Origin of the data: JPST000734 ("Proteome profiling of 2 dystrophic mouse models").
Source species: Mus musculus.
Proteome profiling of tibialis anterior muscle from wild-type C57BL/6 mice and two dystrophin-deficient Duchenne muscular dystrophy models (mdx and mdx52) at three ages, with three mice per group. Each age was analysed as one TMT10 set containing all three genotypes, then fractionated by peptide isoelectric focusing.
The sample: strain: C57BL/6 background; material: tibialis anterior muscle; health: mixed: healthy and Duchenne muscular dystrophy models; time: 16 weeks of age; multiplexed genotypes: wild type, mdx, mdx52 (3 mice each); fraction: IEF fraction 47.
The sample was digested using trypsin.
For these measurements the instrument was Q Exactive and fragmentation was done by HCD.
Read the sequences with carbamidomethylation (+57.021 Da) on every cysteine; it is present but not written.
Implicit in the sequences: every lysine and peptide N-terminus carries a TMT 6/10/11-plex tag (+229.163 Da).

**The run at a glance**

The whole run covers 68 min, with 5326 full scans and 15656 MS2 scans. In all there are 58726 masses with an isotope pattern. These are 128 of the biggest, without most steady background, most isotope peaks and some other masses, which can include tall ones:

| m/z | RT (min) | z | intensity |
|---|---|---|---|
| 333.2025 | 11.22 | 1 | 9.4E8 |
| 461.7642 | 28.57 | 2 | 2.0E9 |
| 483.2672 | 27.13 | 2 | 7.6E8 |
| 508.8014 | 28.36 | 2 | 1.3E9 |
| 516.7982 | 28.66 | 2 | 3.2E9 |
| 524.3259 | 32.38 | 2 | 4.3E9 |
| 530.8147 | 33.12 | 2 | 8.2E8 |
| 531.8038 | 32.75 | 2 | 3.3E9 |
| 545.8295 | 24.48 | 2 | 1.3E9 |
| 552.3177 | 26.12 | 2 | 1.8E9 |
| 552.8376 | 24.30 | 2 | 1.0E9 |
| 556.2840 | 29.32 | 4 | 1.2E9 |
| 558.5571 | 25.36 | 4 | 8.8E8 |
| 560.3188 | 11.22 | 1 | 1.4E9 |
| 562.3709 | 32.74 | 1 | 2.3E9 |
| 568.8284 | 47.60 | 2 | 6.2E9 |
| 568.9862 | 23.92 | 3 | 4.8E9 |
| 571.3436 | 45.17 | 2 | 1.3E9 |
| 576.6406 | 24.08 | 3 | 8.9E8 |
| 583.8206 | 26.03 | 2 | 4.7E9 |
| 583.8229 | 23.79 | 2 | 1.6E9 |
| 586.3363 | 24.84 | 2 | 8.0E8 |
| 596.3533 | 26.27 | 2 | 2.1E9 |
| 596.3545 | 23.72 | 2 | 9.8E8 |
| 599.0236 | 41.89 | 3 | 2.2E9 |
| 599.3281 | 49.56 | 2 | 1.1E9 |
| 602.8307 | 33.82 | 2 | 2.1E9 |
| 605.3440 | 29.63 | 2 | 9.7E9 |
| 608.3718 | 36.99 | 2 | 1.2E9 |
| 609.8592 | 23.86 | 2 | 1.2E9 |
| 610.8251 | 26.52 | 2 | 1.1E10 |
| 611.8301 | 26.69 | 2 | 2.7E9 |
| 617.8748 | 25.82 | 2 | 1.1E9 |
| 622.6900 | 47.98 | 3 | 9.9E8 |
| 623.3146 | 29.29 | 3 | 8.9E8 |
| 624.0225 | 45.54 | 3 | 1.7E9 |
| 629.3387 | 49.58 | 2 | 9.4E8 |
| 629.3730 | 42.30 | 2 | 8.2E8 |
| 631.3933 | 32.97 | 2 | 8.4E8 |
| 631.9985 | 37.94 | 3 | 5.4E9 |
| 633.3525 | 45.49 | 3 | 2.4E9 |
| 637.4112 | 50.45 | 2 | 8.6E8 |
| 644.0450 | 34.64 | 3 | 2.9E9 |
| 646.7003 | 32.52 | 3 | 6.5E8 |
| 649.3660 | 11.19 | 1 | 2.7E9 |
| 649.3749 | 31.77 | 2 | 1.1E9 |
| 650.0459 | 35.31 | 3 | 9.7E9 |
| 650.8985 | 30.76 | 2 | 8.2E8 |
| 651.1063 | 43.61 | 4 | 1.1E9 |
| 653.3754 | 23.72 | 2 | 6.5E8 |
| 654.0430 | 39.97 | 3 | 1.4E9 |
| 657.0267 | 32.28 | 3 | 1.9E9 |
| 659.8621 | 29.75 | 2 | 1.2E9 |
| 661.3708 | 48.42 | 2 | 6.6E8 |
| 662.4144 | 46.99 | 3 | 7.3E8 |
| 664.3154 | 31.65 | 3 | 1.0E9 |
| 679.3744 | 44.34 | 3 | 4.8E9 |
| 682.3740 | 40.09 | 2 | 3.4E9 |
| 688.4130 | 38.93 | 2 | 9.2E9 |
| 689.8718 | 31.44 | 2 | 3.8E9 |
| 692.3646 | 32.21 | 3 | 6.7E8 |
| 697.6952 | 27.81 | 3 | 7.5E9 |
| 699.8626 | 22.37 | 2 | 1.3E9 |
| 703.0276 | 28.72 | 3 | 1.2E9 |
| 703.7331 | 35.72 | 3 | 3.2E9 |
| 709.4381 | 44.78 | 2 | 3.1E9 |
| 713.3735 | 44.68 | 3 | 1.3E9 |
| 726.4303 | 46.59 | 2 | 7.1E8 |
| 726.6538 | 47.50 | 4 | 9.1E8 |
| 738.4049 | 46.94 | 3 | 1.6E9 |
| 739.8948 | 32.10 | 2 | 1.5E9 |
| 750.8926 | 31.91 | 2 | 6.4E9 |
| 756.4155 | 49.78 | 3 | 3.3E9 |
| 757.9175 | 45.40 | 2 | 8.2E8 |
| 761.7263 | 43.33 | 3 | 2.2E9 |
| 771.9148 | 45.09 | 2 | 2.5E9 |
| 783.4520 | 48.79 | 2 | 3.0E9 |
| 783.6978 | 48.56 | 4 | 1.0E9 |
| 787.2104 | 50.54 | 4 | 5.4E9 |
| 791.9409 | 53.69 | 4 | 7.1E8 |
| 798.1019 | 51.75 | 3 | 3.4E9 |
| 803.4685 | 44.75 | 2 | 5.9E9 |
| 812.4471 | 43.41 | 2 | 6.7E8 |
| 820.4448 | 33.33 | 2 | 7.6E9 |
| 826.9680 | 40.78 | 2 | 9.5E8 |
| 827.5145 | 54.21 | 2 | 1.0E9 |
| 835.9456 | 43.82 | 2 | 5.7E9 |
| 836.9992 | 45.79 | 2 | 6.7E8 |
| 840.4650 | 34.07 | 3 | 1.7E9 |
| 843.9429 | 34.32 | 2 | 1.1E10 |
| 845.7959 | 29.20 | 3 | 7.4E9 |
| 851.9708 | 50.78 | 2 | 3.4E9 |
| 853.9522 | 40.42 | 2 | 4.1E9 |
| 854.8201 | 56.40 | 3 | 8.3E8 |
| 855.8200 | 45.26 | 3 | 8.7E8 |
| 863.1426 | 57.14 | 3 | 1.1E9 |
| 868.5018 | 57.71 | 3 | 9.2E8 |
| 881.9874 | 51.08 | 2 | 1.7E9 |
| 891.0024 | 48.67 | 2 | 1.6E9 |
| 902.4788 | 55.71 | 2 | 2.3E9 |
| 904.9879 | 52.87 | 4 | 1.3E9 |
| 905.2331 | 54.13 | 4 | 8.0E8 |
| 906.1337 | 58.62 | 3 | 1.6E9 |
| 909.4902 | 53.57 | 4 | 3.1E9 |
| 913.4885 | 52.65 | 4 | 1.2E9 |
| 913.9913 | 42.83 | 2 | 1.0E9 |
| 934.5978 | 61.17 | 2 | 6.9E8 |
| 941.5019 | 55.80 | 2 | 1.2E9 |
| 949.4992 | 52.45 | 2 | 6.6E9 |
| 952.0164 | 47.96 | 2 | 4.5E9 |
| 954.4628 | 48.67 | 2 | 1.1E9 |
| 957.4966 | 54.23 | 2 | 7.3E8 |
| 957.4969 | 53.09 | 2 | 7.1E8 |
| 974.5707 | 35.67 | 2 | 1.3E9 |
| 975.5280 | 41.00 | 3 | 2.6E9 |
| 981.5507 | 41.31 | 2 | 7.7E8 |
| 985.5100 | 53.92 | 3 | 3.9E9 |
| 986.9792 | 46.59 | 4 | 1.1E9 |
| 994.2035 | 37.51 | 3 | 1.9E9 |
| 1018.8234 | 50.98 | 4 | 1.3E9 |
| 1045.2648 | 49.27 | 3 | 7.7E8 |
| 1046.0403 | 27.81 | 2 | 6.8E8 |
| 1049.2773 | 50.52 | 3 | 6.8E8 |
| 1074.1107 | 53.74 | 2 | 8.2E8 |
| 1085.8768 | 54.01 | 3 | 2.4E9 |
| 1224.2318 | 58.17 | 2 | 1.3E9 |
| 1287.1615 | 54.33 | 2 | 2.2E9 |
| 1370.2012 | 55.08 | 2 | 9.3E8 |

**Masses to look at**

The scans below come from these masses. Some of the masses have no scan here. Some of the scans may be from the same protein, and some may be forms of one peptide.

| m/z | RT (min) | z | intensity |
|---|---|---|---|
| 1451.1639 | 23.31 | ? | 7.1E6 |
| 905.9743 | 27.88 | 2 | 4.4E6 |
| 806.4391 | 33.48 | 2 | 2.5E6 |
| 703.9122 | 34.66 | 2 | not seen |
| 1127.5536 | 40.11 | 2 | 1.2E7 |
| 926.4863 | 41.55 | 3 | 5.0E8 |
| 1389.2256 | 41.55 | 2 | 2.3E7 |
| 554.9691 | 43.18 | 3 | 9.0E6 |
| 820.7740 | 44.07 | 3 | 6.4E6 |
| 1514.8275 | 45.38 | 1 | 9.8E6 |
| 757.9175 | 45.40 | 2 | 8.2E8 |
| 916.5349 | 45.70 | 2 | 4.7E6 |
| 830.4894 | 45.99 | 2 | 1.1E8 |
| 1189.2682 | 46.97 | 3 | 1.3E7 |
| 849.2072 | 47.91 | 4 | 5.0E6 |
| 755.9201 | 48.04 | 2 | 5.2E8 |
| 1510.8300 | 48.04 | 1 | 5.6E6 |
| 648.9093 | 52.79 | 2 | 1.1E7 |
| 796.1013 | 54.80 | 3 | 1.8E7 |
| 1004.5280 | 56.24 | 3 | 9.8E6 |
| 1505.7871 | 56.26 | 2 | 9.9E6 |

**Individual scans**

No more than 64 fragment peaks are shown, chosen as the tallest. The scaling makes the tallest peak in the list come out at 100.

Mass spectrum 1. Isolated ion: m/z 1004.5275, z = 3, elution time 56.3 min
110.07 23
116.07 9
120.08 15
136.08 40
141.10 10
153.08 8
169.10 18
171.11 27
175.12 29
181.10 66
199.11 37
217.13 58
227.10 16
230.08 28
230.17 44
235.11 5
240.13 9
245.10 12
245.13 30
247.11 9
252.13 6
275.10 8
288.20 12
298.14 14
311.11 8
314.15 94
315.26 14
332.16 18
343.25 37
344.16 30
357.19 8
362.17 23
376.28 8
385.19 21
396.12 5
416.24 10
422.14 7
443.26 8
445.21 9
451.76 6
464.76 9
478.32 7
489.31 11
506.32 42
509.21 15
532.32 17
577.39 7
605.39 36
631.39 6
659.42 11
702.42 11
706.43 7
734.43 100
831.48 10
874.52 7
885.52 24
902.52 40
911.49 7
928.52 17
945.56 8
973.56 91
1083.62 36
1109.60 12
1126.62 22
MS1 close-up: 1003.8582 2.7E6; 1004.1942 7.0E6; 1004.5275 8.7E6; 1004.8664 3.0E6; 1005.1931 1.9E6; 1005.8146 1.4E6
Fragment annotation:
m/z 175.12: y1 +R
m/z 288.20: y2 +I
m/z 343.25: b1 +L
m/z 506.32: b2 +Y
m/z 605.39: b3 +V
m/z 734.43: b4 +E
m/z 831.48: b5 +P
m/z 902.52: b6 +A
m/z 973.56: b7 +A
m/z 315.26: a1
m/z 478.32: a2
m/z 577.39: a3
m/z 706.43: a4
m/z 874.52: a6
m/z 945.56: a7
m/z 240.13: internal PAA
m/z 298.14: internal EPA
m/z 314.15: internal PFS-H2O
m/z 332.16: internal PFS
m/z 344.16: internal PTY-H2O
m/z 362.17: internal PTY
m/z 509.21: internal PTYM[+15.9949]
m/z 120.08: immonium F
m/z 136.08: immonium Y
m/z 230.17: cleaved tag
Assignment: LYVEPAAPFSAPTYM[+15.9949]PTPEAVSRIR picked at isotope +3
ID confidence: 60%
Alternatives: LYVEPAAP[+15.9949]FSAPTYMPTPEAVSRIR picked at isotope +3 (prob. 5%); LYVEPAAPFSAPTYMP[+15.9949]TPEAVSRIR picked at isotope +3 (prob. 5%); LYVEPAAPFSAP[+15.9949]TYMPTPEAVSRIR picked at isotope +3 (prob. 5%); none of these (prob. 25%)

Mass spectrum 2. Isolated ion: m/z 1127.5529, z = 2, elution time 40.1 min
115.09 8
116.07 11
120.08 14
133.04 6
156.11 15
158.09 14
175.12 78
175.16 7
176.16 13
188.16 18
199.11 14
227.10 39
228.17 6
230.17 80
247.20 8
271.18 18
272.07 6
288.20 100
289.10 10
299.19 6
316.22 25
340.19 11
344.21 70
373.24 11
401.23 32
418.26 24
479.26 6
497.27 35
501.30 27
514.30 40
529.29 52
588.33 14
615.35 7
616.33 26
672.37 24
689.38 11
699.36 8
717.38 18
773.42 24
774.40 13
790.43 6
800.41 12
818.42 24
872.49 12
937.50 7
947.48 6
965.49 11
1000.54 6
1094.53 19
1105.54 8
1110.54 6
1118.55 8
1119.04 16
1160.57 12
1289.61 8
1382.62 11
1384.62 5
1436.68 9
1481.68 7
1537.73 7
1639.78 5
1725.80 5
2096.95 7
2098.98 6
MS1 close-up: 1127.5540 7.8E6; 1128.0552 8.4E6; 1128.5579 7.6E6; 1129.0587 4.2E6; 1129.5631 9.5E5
Fragment annotation:
m/z 175.12: y1 +R
m/z 288.20: y2 +I
m/z 514.30: y4 +PE
m/z 615.35: y5 +T
m/z 672.37: y6 +G
m/z 773.42: y7 +T
m/z 872.49: y8 +V
m/z 1000.54: y9 +Q
m/z 1160.57: y10 +C
m/z 1289.61: y11 +E
m/z 1436.68: y12 +F
m/z 1537.73: y13 +T
m/z 1725.80: y15 +ST
m/z 344.21: b1 +N
m/z 401.23: b2 +G
m/z 529.29: b3 +Q
m/z 616.33: b4 +S
m/z 717.38: b5 +T
m/z 818.42: b6 +T
m/z 965.49: b7 +F
m/z 1094.53: b8 +E
m/z 1382.62: b10 +CQ
m/z 1481.68: b11 +V
m/z 158.09: y1-NH3
m/z 271.18: y2-NH3
m/z 497.27: y4-NH3
m/z 699.36: b5-H2O
m/z 800.41: b6-H2O
m/z 947.48: b7-H2O
m/z 316.22: a1
m/z 373.24: a2
m/z 501.30: a3
m/z 588.33: a4
m/z 689.38: a5
m/z 790.43: a6
m/z 937.50: a7
m/z 1118.55: prec-H2O²⁺
m/z 1119.04: prec-NH3²⁺
m/z 199.11: internal TP
m/z 227.10: internal PE
m/z 289.10: internal CQ
m/z 340.19: internal PEI
m/z 120.08: immonium F
m/z 133.04: immonium C(cam)
m/z 230.17: cleaved tag
Assignment: NGQSTTFECQVTGTPEIR
ID confidence: 99%
Alternatives: none close

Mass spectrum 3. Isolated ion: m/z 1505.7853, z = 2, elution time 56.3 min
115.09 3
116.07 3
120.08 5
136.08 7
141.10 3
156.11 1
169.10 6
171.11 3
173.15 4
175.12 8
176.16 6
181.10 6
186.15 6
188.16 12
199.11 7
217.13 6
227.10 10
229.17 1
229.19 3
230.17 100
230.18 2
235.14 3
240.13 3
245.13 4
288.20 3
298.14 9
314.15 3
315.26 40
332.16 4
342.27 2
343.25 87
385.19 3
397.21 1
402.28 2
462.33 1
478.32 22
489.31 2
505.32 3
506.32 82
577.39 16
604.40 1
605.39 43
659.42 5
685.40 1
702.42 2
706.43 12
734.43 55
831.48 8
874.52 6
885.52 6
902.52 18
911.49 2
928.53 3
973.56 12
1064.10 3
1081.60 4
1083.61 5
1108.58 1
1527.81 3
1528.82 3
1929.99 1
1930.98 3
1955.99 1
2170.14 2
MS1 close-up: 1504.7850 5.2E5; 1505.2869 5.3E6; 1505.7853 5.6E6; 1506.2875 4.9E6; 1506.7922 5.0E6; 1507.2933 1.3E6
Fragment annotation:
m/z 175.12: y1 +R
m/z 288.20: y2 +I
m/z 343.25: b1 +L
m/z 506.32: b2 +Y
m/z 605.39: b3 +V
m/z 734.43: b4 +E
m/z 831.48: b5 +P
m/z 902.52: b6 +A
m/z 973.56: b7 +A
m/z 315.26: a1
m/z 478.32: a2
m/z 577.39: a3
m/z 706.43: a4
m/z 874.52: a6
m/z 141.10: internal PA-CO
m/z 169.10: internal PA
m/z 171.11: internal AV
m/z 181.10: internal PT-H2O
m/z 199.11: internal PT
m/z 217.13: internal PF-CO
m/z 227.10: internal EP
m/z 240.13: internal PAA
m/z 245.13: internal PF
m/z 298.14: internal EPA
m/z 314.15: internal PFS-H2O
m/z 332.16: internal PFS
m/z 397.21: internal VEPA
m/z 120.08: immonium F
m/z 136.08: immonium Y
m/z 230.17: cleaved tag
Assignment: LYVEPAAPFSAPTYM[+15.9949]PTPEAVSRIR picked at isotope +2
ID confidence: 65%
Alternatives: none of these (prob. 35%)

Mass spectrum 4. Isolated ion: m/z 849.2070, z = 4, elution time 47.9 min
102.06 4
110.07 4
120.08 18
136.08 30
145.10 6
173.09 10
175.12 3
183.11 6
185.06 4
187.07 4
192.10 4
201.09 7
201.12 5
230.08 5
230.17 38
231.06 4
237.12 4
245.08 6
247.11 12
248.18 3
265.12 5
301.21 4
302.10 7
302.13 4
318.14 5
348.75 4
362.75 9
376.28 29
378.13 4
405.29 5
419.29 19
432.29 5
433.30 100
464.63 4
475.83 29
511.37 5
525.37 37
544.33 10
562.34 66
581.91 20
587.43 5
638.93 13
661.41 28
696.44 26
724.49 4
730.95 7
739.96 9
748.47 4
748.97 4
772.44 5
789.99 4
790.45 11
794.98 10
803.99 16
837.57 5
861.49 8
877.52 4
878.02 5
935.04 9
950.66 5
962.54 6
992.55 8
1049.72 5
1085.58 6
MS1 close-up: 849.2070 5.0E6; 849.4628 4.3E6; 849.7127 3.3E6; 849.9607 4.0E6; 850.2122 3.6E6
Fragment annotation:
m/z 376.28: y1 +K
m/z 433.30: y2 +G
m/z 562.34: y3 +E
m/z 661.41: y4 +V
m/z 790.45: y5 +E
m/z 861.49: y6 +A
m/z 962.54: y7 +T
m/z 587.43: b1 +K
m/z 724.49: b2 +H
m/z 362.75: b2²⁺
m/z 837.57: b3 +I
m/z 419.29: b3²⁺
m/z 950.66: b4 +L
m/z 475.83: b4²⁺
m/z 1049.72: b5 +V
m/z 525.37: b5²⁺
m/z 581.91: b6²⁺ +I
m/z 638.93: b7²⁺ +N
m/z 696.44: b8²⁺ +D
m/z 464.63: b8³⁺
m/z 739.96: b9²⁺ +S
m/z 803.99: b10²⁺ +Q
m/z 877.52: b11²⁺ +F
m/z 935.04: b12²⁺ +D
m/z 992.55: b13²⁺ +D
m/z 1085.58: b15²⁺ +EG
m/z 544.33: y3-H2O
m/z 772.44: y5-H2O
m/z 730.95: b9-H2O²⁺
m/z 794.98: b10-H2O²⁺
m/z 145.10: internal TA-CO
m/z 173.09: internal TA
m/z 187.07: internal EG
m/z 201.09: internal AE
m/z 231.06: internal DD
m/z 237.12: internal YT-CO
m/z 245.08: internal DE
m/z 247.11: internal YT-H2O
m/z 265.12: internal YT
m/z 302.10: internal DEG
m/z 302.13: internal TAE
m/z 378.13: internal FDD
m/z 102.06: immonium E
m/z 110.07: immonium H
m/z 120.08: immonium F
m/z 136.08: immonium Y
m/z 230.17: cleaved tag
m/z 878.02: b11²⁺ isotope
Assignment: KHILVINDSQFDDEGVYTAEVEGK
ID confidence: 99%
Alternatives: none close

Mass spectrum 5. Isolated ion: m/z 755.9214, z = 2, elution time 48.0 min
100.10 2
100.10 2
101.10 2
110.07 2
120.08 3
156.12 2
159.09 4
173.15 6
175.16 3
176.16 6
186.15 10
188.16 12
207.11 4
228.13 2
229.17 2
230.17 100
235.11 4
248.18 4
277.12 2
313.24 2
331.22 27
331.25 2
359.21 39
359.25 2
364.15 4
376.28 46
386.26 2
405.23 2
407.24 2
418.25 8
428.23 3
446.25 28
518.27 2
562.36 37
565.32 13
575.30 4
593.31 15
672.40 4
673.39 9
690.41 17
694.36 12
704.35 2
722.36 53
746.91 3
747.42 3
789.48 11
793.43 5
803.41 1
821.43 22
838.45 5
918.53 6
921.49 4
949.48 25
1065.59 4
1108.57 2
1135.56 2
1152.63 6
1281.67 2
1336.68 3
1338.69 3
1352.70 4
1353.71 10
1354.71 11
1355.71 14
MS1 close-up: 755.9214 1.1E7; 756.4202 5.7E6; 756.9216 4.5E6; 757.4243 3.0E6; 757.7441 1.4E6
Fragment annotation:
m/z 376.28: y1 +K
m/z 562.36: y2 +W
m/z 690.41: y3 +Q
m/z 789.48: y4 +V
m/z 918.53: y5 +E
m/z 1065.59: y6 +F
m/z 1152.63: y7 +S
m/z 359.21: b1 +E
m/z 446.25: b2 +S
m/z 593.31: b3 +F
m/z 722.36: b4 +E
m/z 821.43: b5 +V
m/z 949.48: b6 +Q
m/z 1135.56: b7 +W
m/z 359.25: y1-NH3
m/z 672.40: y3-H2O
m/z 673.39: y3-NH3
m/z 428.23: b2-H2O
m/z 575.30: b3-H2O
m/z 704.35: b4-H2O
m/z 803.41: b5-H2O
m/z 331.22: a1
m/z 418.25: a2
m/z 565.32: a3
m/z 694.36: a4
m/z 793.43: a5
m/z 921.49: a6
m/z 746.91: prec-H2O²⁺
m/z 207.11: internal SF-CO
m/z 228.13: internal VQ
m/z 235.11: internal SF
m/z 277.12: internal FE
m/z 364.15: internal SFE
m/z 120.08: immonium F
m/z 159.09: immonium W
m/z 230.17: cleaved tag
m/z 747.42: prec-H2O²⁺ isotope
Assignment: ESFEVQWK
ID confidence: 99%
Alternatives: none close

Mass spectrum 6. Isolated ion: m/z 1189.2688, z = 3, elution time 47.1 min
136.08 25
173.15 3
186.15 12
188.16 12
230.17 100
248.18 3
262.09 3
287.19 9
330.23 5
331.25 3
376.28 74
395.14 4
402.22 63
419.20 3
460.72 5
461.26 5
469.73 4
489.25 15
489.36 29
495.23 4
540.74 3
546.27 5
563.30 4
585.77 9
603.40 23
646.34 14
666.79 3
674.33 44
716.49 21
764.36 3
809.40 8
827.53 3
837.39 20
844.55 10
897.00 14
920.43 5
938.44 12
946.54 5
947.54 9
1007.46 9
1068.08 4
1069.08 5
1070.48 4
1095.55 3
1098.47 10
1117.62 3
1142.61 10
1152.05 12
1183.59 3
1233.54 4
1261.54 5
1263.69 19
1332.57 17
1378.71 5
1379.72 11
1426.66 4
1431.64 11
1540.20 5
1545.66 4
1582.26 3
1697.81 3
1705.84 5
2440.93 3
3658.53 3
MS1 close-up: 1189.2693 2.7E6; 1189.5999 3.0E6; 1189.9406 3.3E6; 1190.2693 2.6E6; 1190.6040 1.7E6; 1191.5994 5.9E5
Fragment annotation:
m/z 376.28: y1 +K
m/z 489.36: y2 +I
m/z 603.40: y3 +N
m/z 716.49: y4 +L
m/z 844.55: y5 +Q
m/z 1263.69: y9
m/z 1378.71: y10 +D
m/z 897.00: y12²⁺ +GK
m/z 946.54: y13²⁺ +V
m/z 1068.08: y15²⁺ +NE
m/z 1117.62: y16²⁺ +V
m/z 287.19: b1 +G
m/z 402.22: b2 +D
m/z 489.25: b3 +S
m/z 546.27: b4 +G
m/z 674.33: b5 +Q
m/z 837.39: b6 +Y
m/z 938.44: b7 +T
m/z 1098.47: b8 +C
m/z 1261.54: b9 +Y
m/z 1332.57: b10 +A
m/z 1431.64: b11 +V
m/z 1152.05: b17²⁺
m/z 827.53: y5-NH3
m/z 920.43: b7-H2O
m/z 461.26: a3
m/z 646.34: a5
m/z 809.40: a6
m/z 1070.48: a8
m/z 1233.54: a9
m/z 1183.59: prec-NH3³⁺
m/z 262.09: internal TC
m/z 395.14: internal CYA
m/z 136.08: immonium Y
m/z 230.17: cleaved tag
Assignment: GDSGQYTCYAVNEVGKDSCTAQLNIK
ID confidence: 99%
Alternatives: none close

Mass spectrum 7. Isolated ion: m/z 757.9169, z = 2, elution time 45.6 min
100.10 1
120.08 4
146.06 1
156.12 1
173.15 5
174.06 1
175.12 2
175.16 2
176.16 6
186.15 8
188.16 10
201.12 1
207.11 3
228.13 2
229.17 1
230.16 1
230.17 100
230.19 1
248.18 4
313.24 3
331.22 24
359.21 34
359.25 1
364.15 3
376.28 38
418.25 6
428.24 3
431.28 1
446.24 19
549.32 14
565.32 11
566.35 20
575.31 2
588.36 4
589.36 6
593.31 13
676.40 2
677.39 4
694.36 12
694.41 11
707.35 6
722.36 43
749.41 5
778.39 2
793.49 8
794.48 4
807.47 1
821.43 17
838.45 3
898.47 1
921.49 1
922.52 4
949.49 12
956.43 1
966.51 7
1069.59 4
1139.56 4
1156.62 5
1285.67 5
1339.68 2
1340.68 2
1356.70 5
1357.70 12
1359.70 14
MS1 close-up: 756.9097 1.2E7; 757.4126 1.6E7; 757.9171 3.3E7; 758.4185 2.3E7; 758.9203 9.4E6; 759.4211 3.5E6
Against scan 5, the neutral mass is about 3.99 Da heavier. The peaks in common include scan 5's b1, b2, b3, b4, b5, b6 and y1. Shifted by that mass: that scan's b7 to 1139.56, y2 to 566.35, y3 to 694.41, y5 to 922.52, y6 to 1069.59.
Fragment annotation:
m/z 376.28: y1 +K
m/z 566.35: y2 +W[+3.9949]
m/z 694.41: y3 +Q
m/z 922.52: y5 +EV
m/z 1069.59: y6 +F
m/z 1156.62: y7 +S
m/z 359.21: b1 +E
m/z 446.24: b2 +S
m/z 593.31: b3 +F
m/z 722.36: b4 +E
m/z 821.43: b5 +V
m/z 949.49: b6 +Q
m/z 1139.56: b7 +W[+3.9949]
m/z 359.25: y1-NH3
m/z 549.32: y2-NH3
m/z 676.40: y3-H2O
m/z 677.39: y3-NH3
m/z 428.24: b2-H2O
m/z 575.31: b3-H2O
m/z 331.22: a1
m/z 418.25: a2
m/z 565.32: a3
m/z 921.49: a6
m/z 749.41: prec-NH3²⁺
m/z 228.13: internal VQ
m/z 364.15: internal SFE
m/z 120.08: immonium F
m/z 230.17: cleaved tag
Assignment: ESFEVQW[+3.9949]K
ID confidence: 90%
Alternatives: none close

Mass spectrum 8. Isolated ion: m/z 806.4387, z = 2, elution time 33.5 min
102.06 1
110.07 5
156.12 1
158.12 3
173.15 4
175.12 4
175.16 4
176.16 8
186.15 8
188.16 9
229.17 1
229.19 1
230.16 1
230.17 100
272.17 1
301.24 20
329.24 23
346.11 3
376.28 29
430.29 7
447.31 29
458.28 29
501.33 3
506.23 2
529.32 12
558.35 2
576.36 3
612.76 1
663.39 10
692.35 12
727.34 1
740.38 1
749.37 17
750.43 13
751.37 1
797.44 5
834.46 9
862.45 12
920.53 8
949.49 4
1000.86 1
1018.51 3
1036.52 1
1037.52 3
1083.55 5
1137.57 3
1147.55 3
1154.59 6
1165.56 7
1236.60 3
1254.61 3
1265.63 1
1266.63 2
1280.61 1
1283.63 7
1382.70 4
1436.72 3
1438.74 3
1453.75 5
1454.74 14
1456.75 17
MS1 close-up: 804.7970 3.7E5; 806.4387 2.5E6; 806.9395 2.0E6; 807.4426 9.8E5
Fragment annotation:
m/z 376.28: y1 +K
m/z 447.31: y2 +A
m/z 576.36: y3 +E
m/z 663.39: y4 +S
m/z 750.43: y5 +S
m/z 920.53: y7 +GI
m/z 1083.55: y8 +M[+31.9898]
m/z 1154.59: y9 +A
m/z 1283.63: y10 +E
m/z 329.24: b1 +V
m/z 458.28: b2 +E
m/z 529.32: b3 +A
m/z 692.35: b4 +M[+31.9898]
m/z 749.37: b5 +G
m/z 862.45: b6 +I
m/z 949.49: b7 +S
m/z 1036.52: b8 +S
m/z 1165.56: b9 +E
m/z 1236.60: b10 +A
m/z 558.35: y3-H2O
m/z 1137.57: y9-NH3
m/z 1265.63: y10-H2O
m/z 1018.51: b8-H2O
m/z 1147.55: b9-H2O
m/z 301.24: a1
m/z 430.29: a2
m/z 501.33: a3
m/z 834.46: a6
m/z 797.44: prec-H2O²⁺
m/z 102.06: immonium E
m/z 230.17: cleaved tag
m/z 1266.63: y10-H2O isotope
Assignment: VEAM[+31.9898]GISSEAK
ID confidence: 90%
Alternatives: none close

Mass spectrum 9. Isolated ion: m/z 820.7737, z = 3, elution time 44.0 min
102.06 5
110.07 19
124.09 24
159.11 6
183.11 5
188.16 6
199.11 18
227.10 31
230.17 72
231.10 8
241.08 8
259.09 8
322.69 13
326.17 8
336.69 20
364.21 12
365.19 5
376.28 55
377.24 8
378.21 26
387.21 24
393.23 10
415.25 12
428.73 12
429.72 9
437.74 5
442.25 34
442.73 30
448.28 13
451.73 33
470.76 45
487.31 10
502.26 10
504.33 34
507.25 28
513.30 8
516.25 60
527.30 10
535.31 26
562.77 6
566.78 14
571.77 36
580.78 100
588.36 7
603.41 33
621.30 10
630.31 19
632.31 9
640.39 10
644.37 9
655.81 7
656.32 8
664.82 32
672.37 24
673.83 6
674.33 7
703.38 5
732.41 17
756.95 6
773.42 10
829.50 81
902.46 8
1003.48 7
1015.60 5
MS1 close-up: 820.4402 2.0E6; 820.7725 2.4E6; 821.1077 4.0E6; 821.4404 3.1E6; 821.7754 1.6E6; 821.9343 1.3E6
Fragment annotation:
m/z 376.28: y1 +K
m/z 504.33: y2 +Q
m/z 603.41: y3 +V
m/z 829.50: y5 +PE
m/z 415.25: y5²⁺
m/z 1015.60: y7 +SV
m/z 377.24: b1 +F
m/z 448.28: b2 +A
m/z 535.31: b3 +S
m/z 672.37: b4 +H
m/z 336.69: b4²⁺
m/z 773.42: b5 +T
m/z 387.21: b5²⁺
m/z 902.46: b6 +E
m/z 451.73: b6²⁺
m/z 516.25: b7²⁺ +E
m/z 580.78: b8²⁺ +E
m/z 630.31: b9²⁺ +V
m/z 673.83: b10²⁺ +S
m/z 487.31: y2-NH3
m/z 378.21: b5-H2O²⁺
m/z 442.73: b6-H2O²⁺
m/z 507.25: b7-H2O²⁺
m/z 571.77: b8-H2O²⁺
m/z 621.30: b9-H2O²⁺
m/z 664.82: b10-H2O²⁺
m/z 644.37: a4
m/z 199.11: internal PE-CO
m/z 227.10: internal PE
m/z 231.10: internal TE
m/z 241.08: internal EE-H2O
m/z 259.09: internal EE
m/z 326.17: internal VPE
m/z 102.06: immonium E
m/z 110.07: immonium H
m/z 230.17: cleaved tag
m/z 674.33: b10²⁺ isotope
Assignment: FASHTEEEVSVSVPEVQK
ID confidence: 99%
Alternatives: none close

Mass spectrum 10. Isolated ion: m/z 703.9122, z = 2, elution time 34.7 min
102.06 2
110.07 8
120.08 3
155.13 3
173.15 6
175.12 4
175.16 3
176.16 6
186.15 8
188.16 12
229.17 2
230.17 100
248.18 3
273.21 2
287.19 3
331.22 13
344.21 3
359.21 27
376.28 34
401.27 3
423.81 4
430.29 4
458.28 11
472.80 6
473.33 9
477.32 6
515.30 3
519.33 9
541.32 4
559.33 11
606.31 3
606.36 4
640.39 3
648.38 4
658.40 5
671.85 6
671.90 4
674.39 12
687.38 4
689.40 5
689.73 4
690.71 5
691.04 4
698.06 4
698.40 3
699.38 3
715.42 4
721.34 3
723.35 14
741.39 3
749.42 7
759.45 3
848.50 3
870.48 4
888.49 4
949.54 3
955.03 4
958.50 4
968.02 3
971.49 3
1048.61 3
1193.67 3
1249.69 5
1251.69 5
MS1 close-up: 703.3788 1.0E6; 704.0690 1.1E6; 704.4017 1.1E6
Fragment annotation:
m/z 376.28: y1 +K
m/z 519.33: y2 +E[+14.0157]
m/z 648.38: y3 +E
m/z 749.42: y4 +T
m/z 848.50: y5 +V
m/z 949.54: y6 +T
m/z 1048.61: y7 +V
m/z 359.21: b1 +E
m/z 458.28: b2 +V
m/z 559.33: b3 +T
m/z 658.40: b4 +V
m/z 759.45: b5 +T
m/z 888.49: b6 +E
m/z 541.32: b3-H2O
m/z 640.39: b4-H2O
m/z 870.48: b6-H2O
m/z 331.22: a1
m/z 430.29: a2
m/z 102.06: immonium E
m/z 230.17: cleaved tag
Assignment: EVTVTEE[+14.0157]K
ID confidence: 90%
Alternatives: none close

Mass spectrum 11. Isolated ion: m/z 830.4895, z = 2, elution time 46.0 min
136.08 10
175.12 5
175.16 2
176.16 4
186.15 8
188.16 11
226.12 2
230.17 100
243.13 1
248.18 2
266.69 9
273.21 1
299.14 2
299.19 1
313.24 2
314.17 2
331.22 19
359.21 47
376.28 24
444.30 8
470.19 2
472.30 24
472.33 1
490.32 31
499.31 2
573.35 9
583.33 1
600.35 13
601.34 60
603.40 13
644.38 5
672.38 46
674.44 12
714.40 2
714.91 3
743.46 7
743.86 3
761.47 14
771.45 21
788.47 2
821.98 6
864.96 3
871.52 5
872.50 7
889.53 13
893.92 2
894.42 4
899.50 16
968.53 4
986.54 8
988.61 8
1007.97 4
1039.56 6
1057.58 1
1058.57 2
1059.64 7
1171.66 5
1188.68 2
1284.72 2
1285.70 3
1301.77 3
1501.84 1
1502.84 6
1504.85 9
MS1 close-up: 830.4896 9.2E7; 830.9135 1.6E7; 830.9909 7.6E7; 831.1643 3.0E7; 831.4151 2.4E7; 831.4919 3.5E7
Fragment annotation:
m/z 376.28: y1 +K
m/z 490.32: y2 +N
m/z 603.40: y3 +I
m/z 674.44: y4 +A
m/z 761.47: y5 +S
m/z 889.53: y6 +Q
m/z 988.61: y7 +V
m/z 1059.64: y8 +A
m/z 1188.68: y9 +E
m/z 1301.77: y10 +L
m/z 359.21: b1 +E
m/z 472.30: b2 +L
m/z 601.34: b3 +E
m/z 672.38: b4 +A
m/z 771.45: b5 +V
m/z 899.50: b6 +Q
m/z 986.54: b7 +S
m/z 1057.58: b8 +A
m/z 743.46: y5-H2O
m/z 871.52: y6-H2O
m/z 872.50: y6-NH3
m/z 1171.66: y9-NH3
m/z 583.33: b3-H2O
m/z 968.53: b7-H2O
m/z 1039.56: b8-H2O
m/z 331.22: a1
m/z 444.30: a2
m/z 573.35: a3
m/z 644.38: a4
m/z 821.98: prec-NH3²⁺
m/z 243.13: internal LE
m/z 314.17: internal LEA
m/z 230.17: cleaved tag
Assignment: ELEAVQSAINK
ID confidence: 99%
Alternatives: none close

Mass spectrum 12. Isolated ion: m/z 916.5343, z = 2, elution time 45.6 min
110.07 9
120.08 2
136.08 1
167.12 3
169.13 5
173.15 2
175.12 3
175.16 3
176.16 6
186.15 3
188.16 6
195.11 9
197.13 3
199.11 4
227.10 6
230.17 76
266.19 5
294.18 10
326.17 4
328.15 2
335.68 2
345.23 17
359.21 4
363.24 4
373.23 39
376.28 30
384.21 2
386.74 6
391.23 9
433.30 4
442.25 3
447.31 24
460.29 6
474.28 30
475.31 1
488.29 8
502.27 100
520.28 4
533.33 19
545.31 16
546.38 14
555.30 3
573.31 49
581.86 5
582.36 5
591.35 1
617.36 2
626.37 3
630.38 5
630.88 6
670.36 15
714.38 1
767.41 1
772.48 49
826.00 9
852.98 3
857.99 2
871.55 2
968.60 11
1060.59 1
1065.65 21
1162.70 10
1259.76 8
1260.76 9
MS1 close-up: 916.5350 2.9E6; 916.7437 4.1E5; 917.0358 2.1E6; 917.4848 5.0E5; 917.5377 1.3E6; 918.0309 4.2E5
Fragment annotation:
m/z 376.28: y1 +K
m/z 447.31: y2 +A
m/z 546.38: y3 +V
m/z 772.48: y5 +PE
m/z 871.55: y6 +V
m/z 968.60: y7 +P
m/z 1065.65: y8 +P
m/z 533.33: y8²⁺
m/z 1162.70: y9 +P
m/z 581.86: y9²⁺
m/z 1259.76: y10 +P
m/z 630.38: y10²⁺
m/z 373.23: b1 +E[+14.0157]
m/z 502.27: b2 +E
m/z 573.31: b3 +A
m/z 670.36: b4 +P
m/z 767.41: b5 +P
m/z 1060.59: b8 +PPV
m/z 555.30: b3-H2O
m/z 345.23: a1
m/z 474.28: a2
m/z 545.31: a3
m/z 167.12: internal PP-CO
m/z 169.13: internal PV-CO
m/z 195.11: internal PP
m/z 197.13: internal PV
m/z 199.11: internal PE-CO
m/z 227.10: internal PE
m/z 294.18: internal PPV
m/z 326.17: internal VPE
m/z 391.23: internal PPPV
m/z 488.29: internal PPPPV
m/z 520.28: internal PPVPE
m/z 230.17: cleaved tag
m/z 582.36: y9²⁺ isotope
m/z 630.88: y10²⁺ isotope
m/z 1260.76: y10 isotope
Assignment: E[+14.0157]EAPPPPVPEVAK
ID confidence: 70%
Alternatives: EE[+14.0157]APPPPVPEVAK (prob. 20%)

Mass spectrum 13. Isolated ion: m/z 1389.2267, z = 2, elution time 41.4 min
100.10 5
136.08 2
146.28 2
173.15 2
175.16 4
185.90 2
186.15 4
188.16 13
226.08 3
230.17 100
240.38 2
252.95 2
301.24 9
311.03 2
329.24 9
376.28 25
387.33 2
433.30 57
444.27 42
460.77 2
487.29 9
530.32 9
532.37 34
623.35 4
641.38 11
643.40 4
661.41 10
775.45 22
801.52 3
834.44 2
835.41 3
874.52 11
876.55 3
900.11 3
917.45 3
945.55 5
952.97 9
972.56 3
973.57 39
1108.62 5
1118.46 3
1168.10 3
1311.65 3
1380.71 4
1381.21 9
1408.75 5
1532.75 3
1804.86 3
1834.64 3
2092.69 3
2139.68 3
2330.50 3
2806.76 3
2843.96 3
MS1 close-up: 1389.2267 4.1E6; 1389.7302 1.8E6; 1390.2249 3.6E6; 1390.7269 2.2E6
Fragment annotation:
m/z 376.28: y1 +K
m/z 433.30: y2 +G
m/z 532.37: y3 +V
m/z 661.41: y4 +E
m/z 775.45: y5 +N
m/z 874.52: y6 +V
m/z 945.55: y7 +A
m/z 1108.62: y8 +Y
m/z 1532.75: y11 +YTC
m/z 1804.86: y14 +SGQ
m/z 329.24: b1 +V
m/z 444.27: b2 +D
m/z 801.52: b3 +K
m/z 973.57: b5 +GD
m/z 1408.75: b9
m/z 835.41: b11²⁺ +TC
m/z 643.40: y4-H2O
m/z 301.24: a1
m/z 1380.71: prec-NH3²⁺
m/z 530.32: internal DKG
m/z 136.08: immonium Y
m/z 230.17: cleaved tag
m/z 1381.21: prec-NH3²⁺ isotope
Assignment: VDKGDSGQYTCYAVNEVGK
ID confidence: 99%
Alternatives: none close

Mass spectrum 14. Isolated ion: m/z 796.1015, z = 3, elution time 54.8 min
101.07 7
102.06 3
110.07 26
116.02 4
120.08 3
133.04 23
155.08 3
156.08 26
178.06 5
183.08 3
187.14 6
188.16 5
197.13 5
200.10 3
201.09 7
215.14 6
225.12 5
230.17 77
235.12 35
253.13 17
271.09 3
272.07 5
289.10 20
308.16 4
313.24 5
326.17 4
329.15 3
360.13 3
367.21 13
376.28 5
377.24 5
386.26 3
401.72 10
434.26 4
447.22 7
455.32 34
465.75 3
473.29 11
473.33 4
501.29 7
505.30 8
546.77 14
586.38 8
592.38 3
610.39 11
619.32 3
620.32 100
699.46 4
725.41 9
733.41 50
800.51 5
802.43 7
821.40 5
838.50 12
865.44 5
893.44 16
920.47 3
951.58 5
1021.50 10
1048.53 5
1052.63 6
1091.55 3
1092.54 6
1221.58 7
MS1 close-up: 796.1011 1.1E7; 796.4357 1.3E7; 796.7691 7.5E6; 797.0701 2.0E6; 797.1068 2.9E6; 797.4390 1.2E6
Fragment annotation:
m/z 156.08: y1 +H
m/z 253.13: y2 +P
m/z 610.39: y3 +K
m/z 725.41: y4 +D
m/z 838.50: y5 +I
m/z 951.58: y6 +I
m/z 1052.63: y7 +T
m/z 377.24: b1 +F
m/z 434.26: b2 +G
m/z 505.30: b3 +A
m/z 620.32: b4 +D
m/z 733.41: b5 +I
m/z 893.44: b6 +C
m/z 1021.50: b7 +Q
m/z 1092.54: b8 +A
m/z 1221.58: b9 +E
m/z 235.12: y2-H2O
m/z 592.38: y3-H2O
m/z 865.44: a6
m/z 183.08: internal AE-H2O
m/z 187.14: internal LT-CO
m/z 197.13: internal LT-H2O
m/z 200.10: internal QA
m/z 201.09: internal AE
m/z 215.14: internal LT
m/z 289.10: internal CQ
m/z 329.15: internal QAE
m/z 360.13: internal CQA
m/z 455.32: internal KP
m/z 473.29: internal DK
m/z 586.38: internal IDK
m/z 699.46: internal IIDK
m/z 101.07: immonium Q
m/z 102.06: immonium E
m/z 110.07: immonium H
m/z 120.08: immonium F
m/z 133.04: immonium C(cam)
m/z 230.17: cleaved tag
Assignment: FGADICQAELTIIDKPH
ID confidence: 99%
Alternatives: none close

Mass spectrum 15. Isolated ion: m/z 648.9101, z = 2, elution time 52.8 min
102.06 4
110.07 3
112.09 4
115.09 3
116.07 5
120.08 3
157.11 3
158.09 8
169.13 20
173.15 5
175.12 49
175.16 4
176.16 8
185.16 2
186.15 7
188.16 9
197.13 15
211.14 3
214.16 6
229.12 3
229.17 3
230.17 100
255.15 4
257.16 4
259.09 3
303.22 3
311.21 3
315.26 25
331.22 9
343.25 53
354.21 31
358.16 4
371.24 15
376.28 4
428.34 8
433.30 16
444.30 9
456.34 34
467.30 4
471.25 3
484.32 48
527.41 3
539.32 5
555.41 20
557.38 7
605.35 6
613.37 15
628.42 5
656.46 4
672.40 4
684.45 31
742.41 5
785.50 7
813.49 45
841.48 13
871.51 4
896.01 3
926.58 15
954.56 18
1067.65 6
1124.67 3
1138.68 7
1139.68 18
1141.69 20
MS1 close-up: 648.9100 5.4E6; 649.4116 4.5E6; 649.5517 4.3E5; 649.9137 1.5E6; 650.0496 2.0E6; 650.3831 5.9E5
Fragment annotation:
m/z 175.12: y1 +R
m/z 371.24: y3 +PV
m/z 484.32: y4 +L
m/z 613.37: y5 +E
m/z 742.41: y6 +E
m/z 841.48: y7 +V
m/z 954.56: y8 +I
m/z 343.25: b1 +L
m/z 456.34: b2 +I
m/z 555.41: b3 +V
m/z 684.45: b4 +E
m/z 813.49: b5 +E
m/z 926.58: b6 +L
m/z 157.11: y1-H2O
m/z 158.09: y1-NH3
m/z 257.16: y2-NH3
m/z 354.21: y3-NH3
m/z 467.30: y4-NH3
m/z 315.26: a1
m/z 428.34: a2
m/z 527.41: a3
m/z 656.46: a4
m/z 785.50: a5
m/z 169.13: internal PV-CO
m/z 197.13: internal PV
m/z 211.14: internal LP
m/z 229.12: internal VE
m/z 259.09: internal EE
m/z 358.16: internal VEE
m/z 471.25: internal IVEE
m/z 102.06: immonium E
m/z 112.09: immonium R-NH3
m/z 230.17: cleaved tag
Assignment: LIVEELPVR
ID confidence: 99%
Alternatives: none close

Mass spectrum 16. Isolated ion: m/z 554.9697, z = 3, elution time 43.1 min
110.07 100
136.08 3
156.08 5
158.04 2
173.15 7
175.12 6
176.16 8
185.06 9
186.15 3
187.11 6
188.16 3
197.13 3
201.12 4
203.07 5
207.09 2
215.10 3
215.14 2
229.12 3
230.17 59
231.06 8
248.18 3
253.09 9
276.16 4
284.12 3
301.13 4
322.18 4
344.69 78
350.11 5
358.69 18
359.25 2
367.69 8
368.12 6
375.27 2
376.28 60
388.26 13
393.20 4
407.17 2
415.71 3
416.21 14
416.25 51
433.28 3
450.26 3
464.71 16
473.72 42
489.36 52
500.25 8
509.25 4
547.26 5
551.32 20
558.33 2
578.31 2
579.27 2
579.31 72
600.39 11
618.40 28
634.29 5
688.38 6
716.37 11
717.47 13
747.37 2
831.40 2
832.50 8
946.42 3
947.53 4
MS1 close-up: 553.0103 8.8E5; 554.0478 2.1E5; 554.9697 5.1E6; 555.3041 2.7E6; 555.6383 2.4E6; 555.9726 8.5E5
Fragment annotation:
m/z 376.28: y1 +K
m/z 489.36: y2 +L
m/z 618.40: y3 +E
m/z 717.47: y4 +V
m/z 832.50: y5 +D
m/z 947.53: y6 +N[+0.9840]
m/z 416.25: b1 +W
m/z 579.31: b2 +Y
m/z 716.37: b3 +H
m/z 358.69: b3²⁺
m/z 831.40: b4 +N[+0.9840]
m/z 416.21: b4²⁺
m/z 946.42: b5 +D
m/z 473.72: b5²⁺
m/z 359.25: y1-NH3
m/z 600.39: y3-H2O
m/z 464.71: b5-H2O²⁺
m/z 388.26: a1
m/z 551.32: a2
m/z 688.38: a3
m/z 187.11: internal DV-CO
m/z 201.12: internal VE-CO
m/z 203.07: internal N[+0.9840]D-CO
m/z 215.10: internal DV
m/z 229.12: internal VE
m/z 231.06: internal N[+0.9840]D
m/z 253.09: internal HN[+0.9840]
m/z 301.13: internal YH
m/z 368.12: internal HN[+0.9840]D
m/z 110.07: immonium H
m/z 136.08: immonium Y
m/z 230.17: cleaved tag
Assignment: WYHN[+0.9840]DVELK
ID confidence: 99%
Alternatives: none close

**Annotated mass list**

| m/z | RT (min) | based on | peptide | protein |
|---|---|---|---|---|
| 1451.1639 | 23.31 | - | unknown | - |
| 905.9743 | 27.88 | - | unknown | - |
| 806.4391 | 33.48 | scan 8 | VEAM[+31.9898]GISSEAK | Ttn |
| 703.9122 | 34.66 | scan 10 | EVTVTEE[+14.0157]K | Ttn |
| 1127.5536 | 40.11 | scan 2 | NGQSTTFECQVTGTPEIR | Ttn |
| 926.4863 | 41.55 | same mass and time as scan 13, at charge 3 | VDKGDSGQYTCYAVNEVGK | Ttn |
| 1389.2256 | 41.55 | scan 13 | VDKGDSGQYTCYAVNEVGK | Ttn |
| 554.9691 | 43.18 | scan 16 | WYHN[+0.9840]DVELK | Ttn |
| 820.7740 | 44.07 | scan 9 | FASHTEEEVSVSVPEVQK | Ttn |
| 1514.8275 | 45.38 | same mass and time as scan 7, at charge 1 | ESFEVQW[+3.9949]K | Ttn |
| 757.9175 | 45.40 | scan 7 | ESFEVQW[+3.9949]K | Ttn |
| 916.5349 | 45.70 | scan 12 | E[+14.0157]EAPPPPVPEVAK (site uncertain) | a variant or close relative of Ttn |
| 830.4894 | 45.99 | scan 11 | ELEAVQSAINK | Ttn |
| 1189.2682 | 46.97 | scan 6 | GDSGQYTCYAVNEVGKDSCTAQLNIK | Ttn |
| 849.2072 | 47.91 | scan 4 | KHILVINDSQFDDEGVYTAEVEGK | Ttn |
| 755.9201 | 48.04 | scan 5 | ESFEVQWK | Ttn |
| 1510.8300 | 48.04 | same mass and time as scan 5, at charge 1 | ESFEVQWK | Ttn |
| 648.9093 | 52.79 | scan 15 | LIVEELPVR | Ttn |
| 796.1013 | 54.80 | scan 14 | FGADICQAELTIIDKPH | Ttn |
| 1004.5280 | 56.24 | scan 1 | LYVEPAAPFSAPTYM[+15.9949]PTPEAVSRIR picked at isotope +3 (uncertain) | Ttn, if the peptide is right |
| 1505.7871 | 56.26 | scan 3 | LYVEPAAPFSAPTYM[+15.9949]PTPEAVSRIR picked at isotope +2 (uncertain) | Ttn, if the peptide is right |

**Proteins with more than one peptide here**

- Scans 2, 4, 5, 6, 7, 8, 9, 10, 11, 12, 13, 14, 15 and 16: 13 peptides of Titin (Ttn, A2ASS6) or of its close relatives. Scans 1 and 3 may belong here too.